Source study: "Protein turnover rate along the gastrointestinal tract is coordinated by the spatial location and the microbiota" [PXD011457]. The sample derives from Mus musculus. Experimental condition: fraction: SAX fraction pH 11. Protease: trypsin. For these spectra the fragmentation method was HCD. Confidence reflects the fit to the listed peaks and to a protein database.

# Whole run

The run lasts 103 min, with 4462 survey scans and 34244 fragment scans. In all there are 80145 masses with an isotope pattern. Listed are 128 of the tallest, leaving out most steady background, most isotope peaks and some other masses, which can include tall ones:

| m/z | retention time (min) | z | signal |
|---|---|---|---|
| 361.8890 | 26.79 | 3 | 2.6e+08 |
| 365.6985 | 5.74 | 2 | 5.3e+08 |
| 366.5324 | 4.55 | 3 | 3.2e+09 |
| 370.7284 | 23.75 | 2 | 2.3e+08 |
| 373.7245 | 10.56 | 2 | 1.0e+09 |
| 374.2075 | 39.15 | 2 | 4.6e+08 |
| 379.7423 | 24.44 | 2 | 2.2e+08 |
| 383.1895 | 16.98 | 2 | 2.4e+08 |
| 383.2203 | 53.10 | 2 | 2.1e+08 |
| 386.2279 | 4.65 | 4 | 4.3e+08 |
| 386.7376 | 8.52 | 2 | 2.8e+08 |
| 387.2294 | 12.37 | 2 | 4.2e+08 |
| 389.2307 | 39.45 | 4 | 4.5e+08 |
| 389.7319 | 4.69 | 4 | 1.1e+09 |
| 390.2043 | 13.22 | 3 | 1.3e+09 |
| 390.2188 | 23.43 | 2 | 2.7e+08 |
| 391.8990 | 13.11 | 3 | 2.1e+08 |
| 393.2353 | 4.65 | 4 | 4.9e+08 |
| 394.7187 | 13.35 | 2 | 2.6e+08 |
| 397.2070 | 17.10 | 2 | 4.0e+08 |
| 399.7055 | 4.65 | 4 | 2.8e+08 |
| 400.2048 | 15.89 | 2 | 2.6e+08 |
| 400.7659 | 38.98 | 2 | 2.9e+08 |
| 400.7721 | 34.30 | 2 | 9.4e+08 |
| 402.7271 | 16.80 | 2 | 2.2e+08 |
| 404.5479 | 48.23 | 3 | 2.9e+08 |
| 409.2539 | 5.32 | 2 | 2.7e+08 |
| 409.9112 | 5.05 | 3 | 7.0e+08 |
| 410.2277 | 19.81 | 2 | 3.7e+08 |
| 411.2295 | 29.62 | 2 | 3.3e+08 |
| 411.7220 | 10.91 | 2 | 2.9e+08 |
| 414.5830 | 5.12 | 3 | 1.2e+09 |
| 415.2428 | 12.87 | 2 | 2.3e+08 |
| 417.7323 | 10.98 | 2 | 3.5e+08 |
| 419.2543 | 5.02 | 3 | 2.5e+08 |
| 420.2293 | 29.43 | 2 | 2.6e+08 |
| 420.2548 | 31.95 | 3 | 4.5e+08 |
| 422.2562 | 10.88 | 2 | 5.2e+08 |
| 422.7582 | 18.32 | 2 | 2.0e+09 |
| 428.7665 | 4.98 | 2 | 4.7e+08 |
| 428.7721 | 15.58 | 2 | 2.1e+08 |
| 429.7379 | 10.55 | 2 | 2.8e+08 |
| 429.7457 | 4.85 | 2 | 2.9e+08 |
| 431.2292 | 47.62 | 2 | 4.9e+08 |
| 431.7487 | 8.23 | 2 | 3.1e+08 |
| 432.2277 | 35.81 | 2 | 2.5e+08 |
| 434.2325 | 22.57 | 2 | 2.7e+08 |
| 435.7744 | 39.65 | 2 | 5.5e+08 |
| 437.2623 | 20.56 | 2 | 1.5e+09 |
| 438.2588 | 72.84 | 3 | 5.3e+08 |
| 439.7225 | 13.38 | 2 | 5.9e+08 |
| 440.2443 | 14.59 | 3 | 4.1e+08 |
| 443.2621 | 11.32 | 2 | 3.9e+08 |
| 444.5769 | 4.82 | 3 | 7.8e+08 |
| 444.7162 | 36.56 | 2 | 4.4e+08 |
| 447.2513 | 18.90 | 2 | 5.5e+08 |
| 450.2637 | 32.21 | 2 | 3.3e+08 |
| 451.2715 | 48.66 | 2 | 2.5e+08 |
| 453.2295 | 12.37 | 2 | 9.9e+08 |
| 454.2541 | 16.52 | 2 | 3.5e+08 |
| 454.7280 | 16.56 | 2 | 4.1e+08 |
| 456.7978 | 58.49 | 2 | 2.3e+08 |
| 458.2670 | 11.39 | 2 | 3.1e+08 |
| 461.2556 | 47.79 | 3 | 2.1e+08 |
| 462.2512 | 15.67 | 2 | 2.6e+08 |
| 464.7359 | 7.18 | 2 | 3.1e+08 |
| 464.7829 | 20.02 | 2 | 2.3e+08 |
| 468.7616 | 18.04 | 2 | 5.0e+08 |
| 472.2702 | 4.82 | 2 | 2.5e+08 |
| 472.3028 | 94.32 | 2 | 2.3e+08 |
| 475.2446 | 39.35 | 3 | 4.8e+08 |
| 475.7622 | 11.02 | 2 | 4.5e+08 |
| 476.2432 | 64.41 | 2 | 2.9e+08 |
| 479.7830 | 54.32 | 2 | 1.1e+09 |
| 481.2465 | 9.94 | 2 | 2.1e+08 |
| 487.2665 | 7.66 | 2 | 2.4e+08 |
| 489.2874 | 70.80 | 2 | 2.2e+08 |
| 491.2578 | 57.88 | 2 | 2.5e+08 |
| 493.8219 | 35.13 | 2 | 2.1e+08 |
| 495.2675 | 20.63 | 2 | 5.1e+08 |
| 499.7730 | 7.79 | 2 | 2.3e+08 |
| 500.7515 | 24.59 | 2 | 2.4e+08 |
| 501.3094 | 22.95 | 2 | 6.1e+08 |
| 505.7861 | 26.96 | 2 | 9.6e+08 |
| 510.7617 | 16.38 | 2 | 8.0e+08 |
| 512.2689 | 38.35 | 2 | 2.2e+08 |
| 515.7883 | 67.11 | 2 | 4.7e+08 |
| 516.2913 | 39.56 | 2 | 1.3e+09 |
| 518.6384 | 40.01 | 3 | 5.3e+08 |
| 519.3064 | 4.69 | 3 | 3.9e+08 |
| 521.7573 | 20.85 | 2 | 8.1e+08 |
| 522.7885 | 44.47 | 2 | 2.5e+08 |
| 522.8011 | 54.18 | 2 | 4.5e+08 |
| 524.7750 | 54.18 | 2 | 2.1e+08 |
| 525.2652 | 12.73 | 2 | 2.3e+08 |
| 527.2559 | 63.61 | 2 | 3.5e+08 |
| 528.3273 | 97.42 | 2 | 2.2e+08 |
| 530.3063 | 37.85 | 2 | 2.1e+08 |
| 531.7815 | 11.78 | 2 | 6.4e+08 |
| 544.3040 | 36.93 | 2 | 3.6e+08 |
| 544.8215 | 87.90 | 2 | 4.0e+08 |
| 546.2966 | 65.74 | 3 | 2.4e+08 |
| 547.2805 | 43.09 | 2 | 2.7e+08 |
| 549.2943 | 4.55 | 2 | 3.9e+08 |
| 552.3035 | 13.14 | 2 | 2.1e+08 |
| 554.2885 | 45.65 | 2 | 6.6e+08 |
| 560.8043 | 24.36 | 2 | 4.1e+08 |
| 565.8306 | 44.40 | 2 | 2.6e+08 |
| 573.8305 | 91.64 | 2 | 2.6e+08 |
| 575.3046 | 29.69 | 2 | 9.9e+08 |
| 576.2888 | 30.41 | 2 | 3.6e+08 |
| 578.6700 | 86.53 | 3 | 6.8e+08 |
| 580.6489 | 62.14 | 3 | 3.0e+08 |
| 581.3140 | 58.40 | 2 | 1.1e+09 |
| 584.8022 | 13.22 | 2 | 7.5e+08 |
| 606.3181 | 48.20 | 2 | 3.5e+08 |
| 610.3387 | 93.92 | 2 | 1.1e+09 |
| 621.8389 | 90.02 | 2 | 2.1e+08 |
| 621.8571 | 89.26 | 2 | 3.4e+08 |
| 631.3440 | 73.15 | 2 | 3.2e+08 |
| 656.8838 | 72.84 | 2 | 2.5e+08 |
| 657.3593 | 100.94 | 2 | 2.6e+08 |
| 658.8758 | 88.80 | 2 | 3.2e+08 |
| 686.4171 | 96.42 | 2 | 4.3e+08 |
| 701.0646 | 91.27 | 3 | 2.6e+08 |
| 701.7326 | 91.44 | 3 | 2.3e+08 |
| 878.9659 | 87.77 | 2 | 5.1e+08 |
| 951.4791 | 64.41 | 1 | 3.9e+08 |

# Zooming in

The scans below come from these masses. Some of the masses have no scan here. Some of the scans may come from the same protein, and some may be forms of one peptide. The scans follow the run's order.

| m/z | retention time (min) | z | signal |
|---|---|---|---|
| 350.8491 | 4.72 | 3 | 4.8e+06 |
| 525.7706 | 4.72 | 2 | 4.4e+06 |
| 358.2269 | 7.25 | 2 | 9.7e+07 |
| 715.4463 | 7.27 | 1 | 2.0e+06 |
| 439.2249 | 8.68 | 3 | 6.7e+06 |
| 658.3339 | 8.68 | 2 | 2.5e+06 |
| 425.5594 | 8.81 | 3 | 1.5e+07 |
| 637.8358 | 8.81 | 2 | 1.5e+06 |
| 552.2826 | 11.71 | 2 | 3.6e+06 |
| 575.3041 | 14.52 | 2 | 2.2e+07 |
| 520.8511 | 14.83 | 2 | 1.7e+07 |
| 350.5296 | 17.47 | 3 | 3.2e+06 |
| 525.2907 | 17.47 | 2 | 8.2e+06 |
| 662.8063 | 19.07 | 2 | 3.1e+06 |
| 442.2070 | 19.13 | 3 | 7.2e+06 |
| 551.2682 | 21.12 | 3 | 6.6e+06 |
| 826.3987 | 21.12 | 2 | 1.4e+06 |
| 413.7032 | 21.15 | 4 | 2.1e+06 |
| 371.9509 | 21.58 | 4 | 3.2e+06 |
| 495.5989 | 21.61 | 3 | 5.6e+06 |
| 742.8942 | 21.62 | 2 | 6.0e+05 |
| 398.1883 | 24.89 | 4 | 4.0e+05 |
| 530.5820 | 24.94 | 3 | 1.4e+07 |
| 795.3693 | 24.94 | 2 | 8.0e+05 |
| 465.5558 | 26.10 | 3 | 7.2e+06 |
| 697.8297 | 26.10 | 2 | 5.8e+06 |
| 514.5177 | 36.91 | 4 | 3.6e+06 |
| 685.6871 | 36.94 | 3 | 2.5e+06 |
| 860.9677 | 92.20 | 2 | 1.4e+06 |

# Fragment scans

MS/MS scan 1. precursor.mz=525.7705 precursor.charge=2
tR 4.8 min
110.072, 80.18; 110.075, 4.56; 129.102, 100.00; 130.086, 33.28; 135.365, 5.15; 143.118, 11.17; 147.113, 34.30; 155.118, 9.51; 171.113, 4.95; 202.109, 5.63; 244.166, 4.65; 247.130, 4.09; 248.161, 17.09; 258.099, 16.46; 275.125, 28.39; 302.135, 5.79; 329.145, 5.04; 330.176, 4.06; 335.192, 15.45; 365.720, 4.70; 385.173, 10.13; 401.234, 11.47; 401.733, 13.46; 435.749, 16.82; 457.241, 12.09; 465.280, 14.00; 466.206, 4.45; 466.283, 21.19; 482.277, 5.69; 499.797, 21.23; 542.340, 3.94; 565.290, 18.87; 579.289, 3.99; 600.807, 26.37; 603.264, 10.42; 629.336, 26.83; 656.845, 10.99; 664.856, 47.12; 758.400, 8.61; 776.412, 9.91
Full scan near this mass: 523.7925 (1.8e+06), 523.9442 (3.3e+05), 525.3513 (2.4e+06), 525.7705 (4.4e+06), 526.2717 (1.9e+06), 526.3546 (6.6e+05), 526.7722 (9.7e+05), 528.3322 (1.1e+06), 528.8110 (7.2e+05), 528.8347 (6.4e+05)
Best match: HHQEALSTK (0.99)
From: Myb-binding protein 1A (Mybbp1a, Q7TPV4)
Peak labels:
y1-H2O+	129.10
imm(H)	110.07
y1+	147.11
y1-NH3+	130.09
b2+	275.13
y2+	248.16
y3+	335.19
y8++	457.24
b5+	603.26
b3-H2O+	385.17
y7+	776.41
y7-H2O+	758.40
b5++	302.14
int QEA	329.15
int HQEA	466.21
a2+	247.13

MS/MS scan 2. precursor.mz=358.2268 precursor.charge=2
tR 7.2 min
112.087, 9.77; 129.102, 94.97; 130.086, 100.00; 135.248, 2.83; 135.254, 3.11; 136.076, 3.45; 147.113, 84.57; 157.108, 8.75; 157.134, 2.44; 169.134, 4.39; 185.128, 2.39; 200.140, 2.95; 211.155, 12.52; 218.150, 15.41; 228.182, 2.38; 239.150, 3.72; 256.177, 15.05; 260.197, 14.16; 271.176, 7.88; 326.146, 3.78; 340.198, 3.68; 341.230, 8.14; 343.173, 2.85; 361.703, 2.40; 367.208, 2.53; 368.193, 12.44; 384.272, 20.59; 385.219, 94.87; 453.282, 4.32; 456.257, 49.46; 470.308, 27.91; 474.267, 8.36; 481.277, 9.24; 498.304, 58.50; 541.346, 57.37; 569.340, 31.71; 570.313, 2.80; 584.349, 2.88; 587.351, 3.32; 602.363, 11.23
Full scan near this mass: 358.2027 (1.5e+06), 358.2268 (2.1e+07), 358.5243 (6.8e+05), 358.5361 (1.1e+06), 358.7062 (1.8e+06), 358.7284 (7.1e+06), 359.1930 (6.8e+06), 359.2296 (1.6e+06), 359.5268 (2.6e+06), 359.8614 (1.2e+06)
Best match: KAAVQAK (0.95)
From: DNA ligase 3 (Lig3, P97386)
Peak labels:
y1-NH3+	130.09
y1-H2O+	129.10
y1+	147.11
b5+	498.30
a6+	541.35
b6+	569.34
a5+	470.31
y2+	218.15
b5-NH3+	481.28
b3+	271.18
y6+	587.35
b2+	200.14

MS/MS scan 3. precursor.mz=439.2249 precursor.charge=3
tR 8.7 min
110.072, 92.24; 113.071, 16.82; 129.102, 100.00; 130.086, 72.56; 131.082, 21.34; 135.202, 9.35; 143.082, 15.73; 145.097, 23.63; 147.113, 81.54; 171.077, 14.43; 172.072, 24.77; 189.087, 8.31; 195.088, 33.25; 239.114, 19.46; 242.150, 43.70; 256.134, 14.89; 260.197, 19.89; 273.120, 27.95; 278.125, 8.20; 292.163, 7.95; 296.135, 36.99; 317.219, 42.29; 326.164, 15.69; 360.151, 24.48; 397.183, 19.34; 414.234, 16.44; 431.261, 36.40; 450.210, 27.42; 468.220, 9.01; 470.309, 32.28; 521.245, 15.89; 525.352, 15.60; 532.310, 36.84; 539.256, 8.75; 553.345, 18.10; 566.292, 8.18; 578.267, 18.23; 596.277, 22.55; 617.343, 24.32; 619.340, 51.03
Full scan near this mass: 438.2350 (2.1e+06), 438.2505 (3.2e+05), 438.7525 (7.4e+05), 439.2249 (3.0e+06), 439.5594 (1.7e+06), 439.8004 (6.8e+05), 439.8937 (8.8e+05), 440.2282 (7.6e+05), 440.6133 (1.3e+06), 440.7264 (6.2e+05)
Best match: TGHTAAGTSTNGIK (0.99)
From: N(4)-(beta-N-acetylglucosaminyl)-L-asparaginase (Aga, Q64191)
Peak labels:
y1-H2O+	129.10
imm(H)	110.07
y1+	147.11
y1-NH3+	130.09
y6+	619.34
y3+	317.22
b3+	296.14
y5+	532.31
y4+	431.26
int GH	195.09
int TNG	273.12
b5-H2O+	450.21
int NG	172.07
int STNG	360.15
b7+	596.28
a2+	131.08
y2+	260.20
int HT	239.11
b4+	397.18
b7-H2O+	578.27
y4-NH3+	414.23
b6-H2O+	521.25
int AA	143.08
int TS-H2O	171.08
b5+	468.22
b6+	539.26
int TS	189.09
b3-H2O+	278.13

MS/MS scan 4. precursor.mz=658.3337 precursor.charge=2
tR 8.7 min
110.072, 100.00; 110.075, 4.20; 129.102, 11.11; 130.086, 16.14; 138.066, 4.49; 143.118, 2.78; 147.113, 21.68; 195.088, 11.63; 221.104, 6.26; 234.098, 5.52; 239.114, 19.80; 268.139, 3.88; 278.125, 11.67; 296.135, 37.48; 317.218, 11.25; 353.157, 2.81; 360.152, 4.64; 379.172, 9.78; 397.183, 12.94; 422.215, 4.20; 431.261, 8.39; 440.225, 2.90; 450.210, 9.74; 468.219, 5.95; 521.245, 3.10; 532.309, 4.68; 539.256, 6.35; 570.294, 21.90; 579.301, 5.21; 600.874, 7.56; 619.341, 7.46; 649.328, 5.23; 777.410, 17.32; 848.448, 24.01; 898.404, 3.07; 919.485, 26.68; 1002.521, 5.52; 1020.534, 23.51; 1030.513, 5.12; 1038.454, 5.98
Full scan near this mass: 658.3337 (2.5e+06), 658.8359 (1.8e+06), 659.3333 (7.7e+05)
The same neutral mass as scan 3, at another charge and at about the same time. Shared peaks include that scan's b4+, b5+, b6+, y1+, y3+, y4+, y5+ and y6+.
Best match: TGHTAAGTSTNGIK (0.99)
From: N(4)-(beta-N-acetylglucosaminyl)-L-asparaginase (Aga, Q64191)
Peak labels:
imm(H)	110.07
b3+	296.14
y10+	919.49
y9+	848.45
y11+	1020.53
y12-H2O++	570.29
y1+	147.11
int HT	239.11
y8+	777.41
y1-NH3+	130.09
b4+	397.18
b3-H2O+	278.13
int GH	195.09
y3+	317.22
y1-H2O+	129.10
b4-H2O+	379.17
b5-H2O+	450.21
y4+	431.26
y6+	619.34
b6+	539.26
int HT-H2O	221.10
b12-H2O+	1038.45
b5+	468.22
y11-H2O+	1002.52
precursor-H2O++	649.33
y12++	579.30
y5+	532.31
int STNG	360.15
a3+	268.14
b6-H2O+	521.25
a5+	440.23

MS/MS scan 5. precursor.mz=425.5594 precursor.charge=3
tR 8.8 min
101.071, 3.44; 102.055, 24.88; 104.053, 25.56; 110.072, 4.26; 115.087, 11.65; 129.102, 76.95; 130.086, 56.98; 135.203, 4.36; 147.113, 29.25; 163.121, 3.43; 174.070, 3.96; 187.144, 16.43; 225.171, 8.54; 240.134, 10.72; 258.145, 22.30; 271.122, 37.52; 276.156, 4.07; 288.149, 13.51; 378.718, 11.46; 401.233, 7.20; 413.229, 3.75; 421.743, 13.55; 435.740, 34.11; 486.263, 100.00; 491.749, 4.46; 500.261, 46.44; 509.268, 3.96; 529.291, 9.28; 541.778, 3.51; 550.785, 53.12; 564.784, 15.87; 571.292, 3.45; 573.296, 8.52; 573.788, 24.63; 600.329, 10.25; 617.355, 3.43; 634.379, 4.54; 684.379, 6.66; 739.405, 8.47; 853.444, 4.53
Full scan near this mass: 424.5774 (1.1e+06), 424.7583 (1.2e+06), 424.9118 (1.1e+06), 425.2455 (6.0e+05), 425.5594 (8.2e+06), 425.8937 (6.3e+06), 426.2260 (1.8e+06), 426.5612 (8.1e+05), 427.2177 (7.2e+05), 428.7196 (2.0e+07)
Best match: MRIQARNEEK (0.99)
From: Myb-binding protein 1A (Mybbp1a, Q7TPV4)
Peak labels:
y1-H2O+	129.10
y1-NH3+	130.09
b8++	500.26
b2-NH3+	271.12
b7++	435.74
y1+	147.11
imm(M)	104.05
imm(E)	102.06
y2-H2O+	258.15
b9++	564.78
b2+	288.15
b6++	378.72
b5+	600.33
b4+	529.29
b6-NH3+	739.41
b3+	401.23
b7-NH3+	853.44
b8-NH3++	491.75
y2+	276.16
imm(Q)	101.07

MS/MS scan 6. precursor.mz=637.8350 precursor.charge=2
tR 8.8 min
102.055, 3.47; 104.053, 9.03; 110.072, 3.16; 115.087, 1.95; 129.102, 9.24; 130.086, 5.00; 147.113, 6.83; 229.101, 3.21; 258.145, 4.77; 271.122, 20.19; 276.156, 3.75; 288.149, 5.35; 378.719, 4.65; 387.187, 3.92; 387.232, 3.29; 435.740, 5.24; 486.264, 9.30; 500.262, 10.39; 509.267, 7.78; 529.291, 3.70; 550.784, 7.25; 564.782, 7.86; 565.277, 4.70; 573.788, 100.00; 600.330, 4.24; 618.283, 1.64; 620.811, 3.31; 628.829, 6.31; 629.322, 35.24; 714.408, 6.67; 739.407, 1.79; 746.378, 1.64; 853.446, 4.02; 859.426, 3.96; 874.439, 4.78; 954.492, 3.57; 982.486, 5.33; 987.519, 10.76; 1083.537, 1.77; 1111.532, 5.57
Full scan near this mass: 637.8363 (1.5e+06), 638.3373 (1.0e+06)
The same neutral mass as scan 5, in a different charge state and at about the same time. The peaks in common include scan 5's b4+, b5+, b6++, b7++, b8++, b9++, y1+ and y2+.
Best match: MRIQARNEEK (0.99)
From: Myb-binding protein 1A (Mybbp1a, Q7TPV4)
Peak labels:
precursor-NH3++	629.32
b2-NH3+	271.12
y8+	987.52
b8++	500.26
y1-H2O+	129.10
imm(M)	104.05
b9++	564.78
y1+	147.11
precursor-H2O++	628.83
b9-NH3+	1111.53
b2+	288.15
b8-NH3+	982.49
b7++	435.74
y1-NH3+	130.09
y7+	874.44
y2-H2O+	258.15
b6++	378.72
b5+	600.33
b7-NH3+	853.45
y3-H2O+	387.19
y2+	276.16
b4+	529.29
imm(E)	102.06
b6-NH3+	739.41
y6+	746.38

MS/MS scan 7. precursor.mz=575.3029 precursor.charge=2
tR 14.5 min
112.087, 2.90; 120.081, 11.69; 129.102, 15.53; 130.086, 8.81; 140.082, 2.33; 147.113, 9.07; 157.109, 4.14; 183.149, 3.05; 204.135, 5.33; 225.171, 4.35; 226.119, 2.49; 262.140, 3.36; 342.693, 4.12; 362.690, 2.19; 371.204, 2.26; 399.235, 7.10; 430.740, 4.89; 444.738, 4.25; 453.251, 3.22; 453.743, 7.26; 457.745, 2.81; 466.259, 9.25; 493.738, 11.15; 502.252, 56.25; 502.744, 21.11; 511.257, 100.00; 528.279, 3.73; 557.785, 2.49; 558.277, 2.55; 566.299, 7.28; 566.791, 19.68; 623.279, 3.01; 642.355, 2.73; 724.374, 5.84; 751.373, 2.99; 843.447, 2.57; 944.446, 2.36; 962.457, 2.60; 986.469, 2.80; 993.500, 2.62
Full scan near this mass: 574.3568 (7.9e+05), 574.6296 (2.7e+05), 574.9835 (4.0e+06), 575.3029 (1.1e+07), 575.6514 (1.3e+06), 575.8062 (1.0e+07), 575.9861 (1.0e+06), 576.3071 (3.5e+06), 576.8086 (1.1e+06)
Best match: RLEERGFDK (0.99)
From: Barrier-to-autointegration factor (Banf1, O54962)
Peak labels:
b8++	502.25
precursor-NH3++	566.79
y1-H2O+	129.10
imm(F)	120.08
b8-NH3++	493.74
y1+	147.11
y1-NH3+	130.09
precursor-H2O++	566.30
b3+	399.24
b6-NH3+	724.37
b7++	444.74
b5++	342.69
b4+	528.28
y2+	262.14
y6+	751.37
imm(R-NH3)	112.09
b8-NH3+	986.47
y8+	993.50
b6++	371.20
b6-NH3++	362.69

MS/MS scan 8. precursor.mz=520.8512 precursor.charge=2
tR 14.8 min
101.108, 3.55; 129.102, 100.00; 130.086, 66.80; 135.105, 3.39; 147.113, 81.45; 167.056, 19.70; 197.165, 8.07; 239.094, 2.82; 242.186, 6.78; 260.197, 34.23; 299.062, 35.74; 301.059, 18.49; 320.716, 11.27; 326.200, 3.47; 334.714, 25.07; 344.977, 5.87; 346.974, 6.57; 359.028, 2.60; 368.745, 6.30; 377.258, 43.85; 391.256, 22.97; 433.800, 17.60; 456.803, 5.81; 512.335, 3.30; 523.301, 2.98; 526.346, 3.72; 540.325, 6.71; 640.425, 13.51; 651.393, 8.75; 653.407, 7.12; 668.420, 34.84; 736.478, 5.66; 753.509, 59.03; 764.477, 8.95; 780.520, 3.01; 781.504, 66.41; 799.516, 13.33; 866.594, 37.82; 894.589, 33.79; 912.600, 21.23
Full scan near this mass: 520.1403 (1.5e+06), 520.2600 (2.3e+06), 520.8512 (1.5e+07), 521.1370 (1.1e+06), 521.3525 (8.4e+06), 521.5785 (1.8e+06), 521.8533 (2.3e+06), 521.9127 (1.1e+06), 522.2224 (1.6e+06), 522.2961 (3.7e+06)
Best match: KLQRAAILK (0.99)
From: Large ribosomal subunit protein eL14 (Rpl14, Q9CR57)
Peak labels:
y1-H2O+	129.10
y1+	147.11
y1-NH3+	130.09
b7+	781.50
a7+	753.51
a8+	866.59
b6+	668.42
y2+	260.20
b8+	894.59
b6++	334.71
b7++	391.26
y8+	912.60
a6+	640.43
y7+	799.52
b7-NH3+	764.48
b6-NH3+	651.39
b2+	242.19
y8++	456.80
b4+	526.35
a1+	101.11
b6-NH3++	326.20
precursor-NH3++	512.34

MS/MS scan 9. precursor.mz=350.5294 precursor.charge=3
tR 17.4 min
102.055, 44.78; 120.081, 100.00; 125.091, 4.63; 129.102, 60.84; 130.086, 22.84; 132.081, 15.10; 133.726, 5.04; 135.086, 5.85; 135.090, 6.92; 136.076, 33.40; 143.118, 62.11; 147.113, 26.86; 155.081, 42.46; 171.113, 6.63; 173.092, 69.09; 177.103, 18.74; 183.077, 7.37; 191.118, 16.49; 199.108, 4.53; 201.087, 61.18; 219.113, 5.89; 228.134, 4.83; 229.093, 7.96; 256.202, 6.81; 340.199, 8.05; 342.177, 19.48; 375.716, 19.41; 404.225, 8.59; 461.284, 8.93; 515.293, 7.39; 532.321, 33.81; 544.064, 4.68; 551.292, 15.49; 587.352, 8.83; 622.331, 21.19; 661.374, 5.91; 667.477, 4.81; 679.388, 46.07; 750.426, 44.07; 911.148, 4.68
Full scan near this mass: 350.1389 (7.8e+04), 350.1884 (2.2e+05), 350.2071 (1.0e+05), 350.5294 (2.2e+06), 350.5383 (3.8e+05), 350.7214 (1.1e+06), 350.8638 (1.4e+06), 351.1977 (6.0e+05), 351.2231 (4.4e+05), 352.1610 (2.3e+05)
Best match: VAEAFARTGK (0.99)
From: Glycerol-3-phosphate dehydrogenase [NAD(+)], cytoplasmic (Gpd1, P13707) (or a close relative)
Peak labels:
imm(F)	120.08
int AE-CO	173.09
a2+	143.12
int AE	201.09
y1-H2O+	129.10
y6+	679.39
imm(E)	102.06
y7+	750.43
y5+	532.32
y1+	147.11
y1-NH3+	130.09
y7++	375.72
int AF-CO	191.12
y4+	461.28
y6++	340.20
y5-NH3+	515.29
int AE-H2O	183.08
b2+	171.11
y6-H2O+	661.37
int AF	219.11

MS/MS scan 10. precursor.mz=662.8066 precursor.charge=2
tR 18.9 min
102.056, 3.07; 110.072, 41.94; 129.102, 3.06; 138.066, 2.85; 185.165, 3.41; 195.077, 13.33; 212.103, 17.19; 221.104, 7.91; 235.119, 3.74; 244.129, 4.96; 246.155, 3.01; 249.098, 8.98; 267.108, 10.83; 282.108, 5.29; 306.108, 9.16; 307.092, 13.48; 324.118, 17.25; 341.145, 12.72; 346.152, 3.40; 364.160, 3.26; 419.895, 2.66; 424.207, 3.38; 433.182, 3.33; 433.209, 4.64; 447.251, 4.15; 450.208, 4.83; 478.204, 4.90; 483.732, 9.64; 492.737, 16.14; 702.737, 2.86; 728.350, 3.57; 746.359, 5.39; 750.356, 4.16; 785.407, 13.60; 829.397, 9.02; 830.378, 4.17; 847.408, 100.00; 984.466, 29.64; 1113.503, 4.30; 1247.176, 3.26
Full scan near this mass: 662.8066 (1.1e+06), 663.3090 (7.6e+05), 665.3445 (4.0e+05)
Best match: NPEHPSC(cam)RLNT (0.90)
From: ADP-ribosyl cyclase/cyclic ADP-ribose hydrolase 1 (Cd38, P56528)
Peak labels:
y7+	847.41
imm(H)	110.07
y8+	984.47
b3-NH3+	324.12
b2+	212.10
y8++	492.74
b2-NH3+	195.08
b3+	341.15
int EH	267.11
y8-H2O++	483.73
y7-H2O+	829.40
int EH-H2O	249.10
b4+	478.20
a4+	450.21
y9+	1113.50
y7-NH3+	830.38
y6+	750.36
int HP	235.12
int PSC(cam)RLN	728.35
int PEH-H2O	346.15
y7++	424.21
int PEH	364.16
y1-H2O+	102.06

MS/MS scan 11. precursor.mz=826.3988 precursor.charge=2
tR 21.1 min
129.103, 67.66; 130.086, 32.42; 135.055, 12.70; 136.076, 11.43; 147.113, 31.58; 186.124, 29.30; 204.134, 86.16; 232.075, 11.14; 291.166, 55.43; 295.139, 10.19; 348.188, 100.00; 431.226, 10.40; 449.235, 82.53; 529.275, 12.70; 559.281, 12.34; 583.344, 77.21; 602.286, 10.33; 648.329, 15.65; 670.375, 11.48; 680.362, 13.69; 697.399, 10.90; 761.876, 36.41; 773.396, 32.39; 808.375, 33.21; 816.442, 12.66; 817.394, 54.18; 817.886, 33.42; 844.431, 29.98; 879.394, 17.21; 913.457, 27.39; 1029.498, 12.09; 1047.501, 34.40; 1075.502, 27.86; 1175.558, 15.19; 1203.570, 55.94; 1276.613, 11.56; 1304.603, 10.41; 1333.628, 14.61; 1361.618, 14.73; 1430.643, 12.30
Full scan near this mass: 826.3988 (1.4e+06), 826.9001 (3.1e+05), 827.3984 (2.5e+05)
Best match: EKRDLMAC(cam)AQTGSGK (0.99)
From: ATP-dependent RNA helicase DDX3X (Ddx3x, Q62167) (or a close relative)
Peak labels:
y4+	348.19
y2+	204.13
y5+	449.24
y1-H2O+	129.10
b10+	1203.57
y3+	291.17
precursor-H2O++	817.39
y14++	761.88
a9+	1047.50
precursor-NH3++	817.89
y1-NH3+	130.09
b6+	773.40
y1+	147.11
b7+	844.43
y2-H2O+	186.12
b9+	1075.50
y9+	879.39
y7+	648.33
a10+	1175.56
b12+	1361.62
a12+	1333.63
b4+	529.28
a7+	816.44
y6-H2O+	559.28
b13-H2O+	1430.64
a11+	1276.61
int AC(cam)	232.08
b11+	1304.60
y5-H2O+	431.23
b10++	602.29

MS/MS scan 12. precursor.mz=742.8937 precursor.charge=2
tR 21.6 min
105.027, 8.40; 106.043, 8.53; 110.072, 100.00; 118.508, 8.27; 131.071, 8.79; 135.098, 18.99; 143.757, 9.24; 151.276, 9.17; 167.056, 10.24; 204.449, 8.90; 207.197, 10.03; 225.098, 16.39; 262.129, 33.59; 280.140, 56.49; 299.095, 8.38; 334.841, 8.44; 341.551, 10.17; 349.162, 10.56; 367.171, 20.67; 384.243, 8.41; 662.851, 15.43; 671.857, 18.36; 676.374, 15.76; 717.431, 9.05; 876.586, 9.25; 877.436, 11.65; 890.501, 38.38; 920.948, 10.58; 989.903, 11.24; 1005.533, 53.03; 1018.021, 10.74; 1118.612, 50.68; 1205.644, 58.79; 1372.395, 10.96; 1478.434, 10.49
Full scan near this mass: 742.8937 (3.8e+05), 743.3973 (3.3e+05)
Best match: AAHSIDTLGSASARK (0.90)
From: Acyl-CoA dehydrogenase family member 11 (Acad11, Q80XL6)
Peak labels:
imm(H)	110.07
y12+	1205.64
b3+	280.14
y10+	1005.53
y11+	1118.61
y9+	890.50
b3-H2O+	262.13
b4+	367.17
y13++	671.86
int HS	225.10
y7+	676.37
y13-H2O++	662.85
b4-H2O+	349.16

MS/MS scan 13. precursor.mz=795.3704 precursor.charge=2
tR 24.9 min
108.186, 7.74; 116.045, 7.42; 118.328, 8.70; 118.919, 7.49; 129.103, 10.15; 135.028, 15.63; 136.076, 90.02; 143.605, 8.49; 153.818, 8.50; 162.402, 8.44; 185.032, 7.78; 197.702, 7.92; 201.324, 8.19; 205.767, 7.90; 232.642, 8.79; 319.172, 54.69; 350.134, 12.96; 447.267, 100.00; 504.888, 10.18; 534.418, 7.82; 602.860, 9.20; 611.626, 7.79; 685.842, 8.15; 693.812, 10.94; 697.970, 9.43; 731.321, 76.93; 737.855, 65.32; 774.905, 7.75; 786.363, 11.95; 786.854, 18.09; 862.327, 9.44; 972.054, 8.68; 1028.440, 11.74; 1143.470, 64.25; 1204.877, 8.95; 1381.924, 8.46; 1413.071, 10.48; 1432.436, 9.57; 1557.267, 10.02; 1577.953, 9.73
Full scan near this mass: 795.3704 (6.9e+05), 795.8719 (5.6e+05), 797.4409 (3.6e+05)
Best match: DAYSSFGSRGDSRGK (0.90)
From: ATP-dependent RNA helicase DDX3X (Ddx3x, Q62167)
Peak labels:
y4+	447.27
imm(Y)	136.08
y14++	737.86
b11+	1143.47
precursor-NH3++	786.85
b3+	350.13
precursor-H2O++	786.36
b10+	1028.44
y1-H2O+	129.10

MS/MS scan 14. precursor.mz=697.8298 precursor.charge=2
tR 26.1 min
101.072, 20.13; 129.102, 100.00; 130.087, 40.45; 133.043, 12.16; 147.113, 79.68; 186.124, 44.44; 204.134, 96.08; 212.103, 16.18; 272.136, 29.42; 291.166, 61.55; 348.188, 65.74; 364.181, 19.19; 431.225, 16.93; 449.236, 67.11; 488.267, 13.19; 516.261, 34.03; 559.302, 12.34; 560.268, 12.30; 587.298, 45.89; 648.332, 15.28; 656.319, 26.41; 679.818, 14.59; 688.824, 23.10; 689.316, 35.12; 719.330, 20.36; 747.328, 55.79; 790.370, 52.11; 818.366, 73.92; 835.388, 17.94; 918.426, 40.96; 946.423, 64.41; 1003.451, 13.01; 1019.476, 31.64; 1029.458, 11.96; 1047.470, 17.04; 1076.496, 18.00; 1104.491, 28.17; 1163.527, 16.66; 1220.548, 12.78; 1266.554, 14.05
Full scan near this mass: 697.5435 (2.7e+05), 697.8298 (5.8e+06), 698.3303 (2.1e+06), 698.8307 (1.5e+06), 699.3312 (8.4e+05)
Against scan 11, this peptide measures about 257.14 Da lighter. Shared peaks include that scan's y1+, y2+, y3+, y4+, y5+ and y7+. Moved by the same mass: that scan's b4+ to 272.14 (b2+ here), b6+ to 516.26 (b4+ here), b7+ to 587.30 (b5+ here), b9+ to 818.37 (b7+ here), b10+ to 946.42 (b8+ here).
Best match: RDLMAC(cam)AQTGSGK (0.99)
From: ATP-dependent RNA helicase DDX3X (Ddx3x, Q62167) (or a close relative)
Peak labels:
y1-H2O+	129.10
y2+	204.13
y1+	147.11
b7+	818.37
y5+	449.24
y4+	348.19
b8+	946.42
y3+	291.17
b6+	747.33
a7+	790.37
b5+	587.30
y2-H2O+	186.12
a8+	918.43
y1-NH3+	130.09
precursor-NH3++	689.32
b4+	516.26
a9+	1019.48
b2+	272.14
b10+	1104.49
precursor-H2O++	688.82
a6+	719.33
imm(Q)	101.07
a10+	1076.50
b9+	1047.47
y5-H2O+	431.23
y7+	648.33
a4+	488.27
y12-H2O+	1220.55
a5+	559.30
y6-NH3+	560.27
imm(C(cam))	133.04
b9-H2O+	1029.46

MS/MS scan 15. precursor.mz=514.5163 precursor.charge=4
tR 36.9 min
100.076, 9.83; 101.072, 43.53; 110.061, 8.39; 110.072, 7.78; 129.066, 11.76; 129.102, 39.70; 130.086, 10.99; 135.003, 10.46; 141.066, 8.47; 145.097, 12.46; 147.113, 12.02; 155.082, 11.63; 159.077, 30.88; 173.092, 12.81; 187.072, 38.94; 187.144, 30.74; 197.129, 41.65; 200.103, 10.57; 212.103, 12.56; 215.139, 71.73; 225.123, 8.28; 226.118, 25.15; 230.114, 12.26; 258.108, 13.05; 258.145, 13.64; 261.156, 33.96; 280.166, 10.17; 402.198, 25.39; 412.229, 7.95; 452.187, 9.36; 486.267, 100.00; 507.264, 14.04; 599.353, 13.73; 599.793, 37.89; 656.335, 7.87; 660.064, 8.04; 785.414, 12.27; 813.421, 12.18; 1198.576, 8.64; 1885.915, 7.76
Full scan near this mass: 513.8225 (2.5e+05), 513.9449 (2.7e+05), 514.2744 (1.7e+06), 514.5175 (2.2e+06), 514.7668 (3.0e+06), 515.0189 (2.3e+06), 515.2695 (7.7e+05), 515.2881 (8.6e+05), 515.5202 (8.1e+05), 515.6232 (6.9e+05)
Best match: ATQTLQTLGEAQSKGEHQK (0.90)
From: Myb-binding protein 1A (Mybbp1a, Q7TPV4)
Peak labels:
imm(Q)	101.07
y1-H2O+	129.10
y11++	599.79
b4+	402.20
y2-NH3+	258.15
int GEA	258.11
b2+	173.09
a2+	145.10
y7+	813.42
y1+	147.11
b2-H2O+	155.08
y1-NH3+	130.09
y5+++	200.10
int GEHQ	452.19
y11+	1198.58
y3+	412.23
y12++	656.34
imm(H)	110.07

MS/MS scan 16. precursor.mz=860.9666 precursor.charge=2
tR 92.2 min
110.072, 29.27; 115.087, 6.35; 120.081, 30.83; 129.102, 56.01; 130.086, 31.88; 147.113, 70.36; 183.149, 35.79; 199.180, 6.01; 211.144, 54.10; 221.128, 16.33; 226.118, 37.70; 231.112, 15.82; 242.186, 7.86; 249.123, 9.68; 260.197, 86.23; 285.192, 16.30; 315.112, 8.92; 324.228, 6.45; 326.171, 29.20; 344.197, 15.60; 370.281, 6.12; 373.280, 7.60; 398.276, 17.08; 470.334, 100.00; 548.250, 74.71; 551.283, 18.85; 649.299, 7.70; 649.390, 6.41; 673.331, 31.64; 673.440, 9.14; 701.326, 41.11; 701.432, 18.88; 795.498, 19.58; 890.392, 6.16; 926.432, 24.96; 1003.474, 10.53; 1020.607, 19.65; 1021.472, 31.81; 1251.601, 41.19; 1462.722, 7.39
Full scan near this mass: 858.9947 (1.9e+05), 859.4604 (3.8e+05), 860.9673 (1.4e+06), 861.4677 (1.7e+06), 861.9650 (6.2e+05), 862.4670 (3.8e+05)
Best match: FTISDHPQPIDPLLK (0.99)
From: Cullin-associated NEDD8-dissociated protein 1 (Cand1, Q6ZQ38)
Peak labels:
y4+	470.33
y2+	260.20
y1+	147.11
y1-H2O+	129.10
int PI	211.14
b11+	1251.60
b6+	701.33
int PQ	226.12
int PI-CO	183.15
y1-NH3+	130.09
a6+	673.33
imm(F)	120.08
imm(H)	110.07
int PID	326.17
b8+	926.43
y9+	1020.61
y7+	795.50
int PQPID	551.28
a2+	221.13
b2-H2O+	231.11
b3-H2O+	344.20
b2+	249.12
y2-H2O+	242.19
y3+	373.28
int PLL	324.23
int PIDPLL	649.39

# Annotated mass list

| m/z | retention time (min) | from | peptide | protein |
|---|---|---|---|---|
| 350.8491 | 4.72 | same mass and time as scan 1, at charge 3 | HHQEALSTK | Mybbp1a |
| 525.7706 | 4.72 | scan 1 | HHQEALSTK | Mybbp1a |
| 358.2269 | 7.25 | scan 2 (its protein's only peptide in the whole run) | KAAVQAK | Lig3 (rests on one peptide) |
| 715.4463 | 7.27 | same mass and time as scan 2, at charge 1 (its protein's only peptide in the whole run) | KAAVQAK | Lig3 (rests on one peptide) |
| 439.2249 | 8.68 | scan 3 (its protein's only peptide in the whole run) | TGHTAAGTSTNGIK | Aga (rests on one peptide) |
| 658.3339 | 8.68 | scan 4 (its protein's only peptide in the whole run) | TGHTAAGTSTNGIK | Aga (rests on one peptide) |
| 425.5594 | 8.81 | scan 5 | MRIQARNEEK | Mybbp1a |
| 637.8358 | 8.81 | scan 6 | MRIQARNEEK | Mybbp1a |
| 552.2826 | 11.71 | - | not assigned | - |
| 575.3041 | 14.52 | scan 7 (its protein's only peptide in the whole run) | RLEERGFDK | Banf1 (rests on one peptide) |
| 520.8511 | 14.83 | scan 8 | KLQRAAILK | Rpl14 |
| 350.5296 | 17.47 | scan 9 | VAEAFARTGK | Gpd1 (or a close relative) |
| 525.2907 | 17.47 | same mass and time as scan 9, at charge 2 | VAEAFARTGK | Gpd1 (or a close relative) |
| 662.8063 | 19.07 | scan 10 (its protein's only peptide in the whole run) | NPEHPSC(cam)RLNT | Cd38 (rests on one peptide) |
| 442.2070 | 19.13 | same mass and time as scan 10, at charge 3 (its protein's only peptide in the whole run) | NPEHPSC(cam)RLNT | Cd38 (rests on one peptide) |
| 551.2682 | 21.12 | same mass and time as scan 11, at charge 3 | EKRDLMAC(cam)AQTGSGK | Ddx3x (or a close relative) |
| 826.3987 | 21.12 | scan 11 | EKRDLMAC(cam)AQTGSGK | Ddx3x (or a close relative) |
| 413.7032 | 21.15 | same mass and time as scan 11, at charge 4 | EKRDLMAC(cam)AQTGSGK | Ddx3x (or a close relative) |
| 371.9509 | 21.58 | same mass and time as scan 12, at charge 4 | AAHSIDTLGSASARK | Acad11 |
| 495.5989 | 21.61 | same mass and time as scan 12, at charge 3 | AAHSIDTLGSASARK | Acad11 |
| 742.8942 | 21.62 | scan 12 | AAHSIDTLGSASARK | Acad11 |
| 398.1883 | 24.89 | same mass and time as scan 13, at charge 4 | DAYSSFGSRGDSRGK | Ddx3x |
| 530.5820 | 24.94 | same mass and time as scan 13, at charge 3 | DAYSSFGSRGDSRGK | Ddx3x |
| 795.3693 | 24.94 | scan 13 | DAYSSFGSRGDSRGK | Ddx3x |
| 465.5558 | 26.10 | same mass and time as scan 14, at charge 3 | RDLMAC(cam)AQTGSGK | Ddx3x (or a close relative) |
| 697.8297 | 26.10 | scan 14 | RDLMAC(cam)AQTGSGK | Ddx3x (or a close relative) |
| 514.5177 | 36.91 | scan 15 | ATQTLQTLGEAQSKGEHQK | Mybbp1a |
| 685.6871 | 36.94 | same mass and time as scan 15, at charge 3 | ATQTLQTLGEAQSKGEHQK | Mybbp1a |
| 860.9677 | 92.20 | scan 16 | FTISDHPQPIDPLLK | Cand1 |

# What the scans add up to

- Scans 1, 5, 6 and 15: 3 peptides of Myb-binding protein 1A (Mybbp1a, Q7TPV4). These scans cover residues 801-810, 1060-1078 and 1289-1297 of its 1344 residues.
- Scans 11, 13 and 14: 3 peptides of ATP-dependent RNA helicase DDX3X (Ddx3x, Q62167). These scans cover residues 67-81 and 216-230 of its 662 residues. 2 of the peptides could also come from a close relative.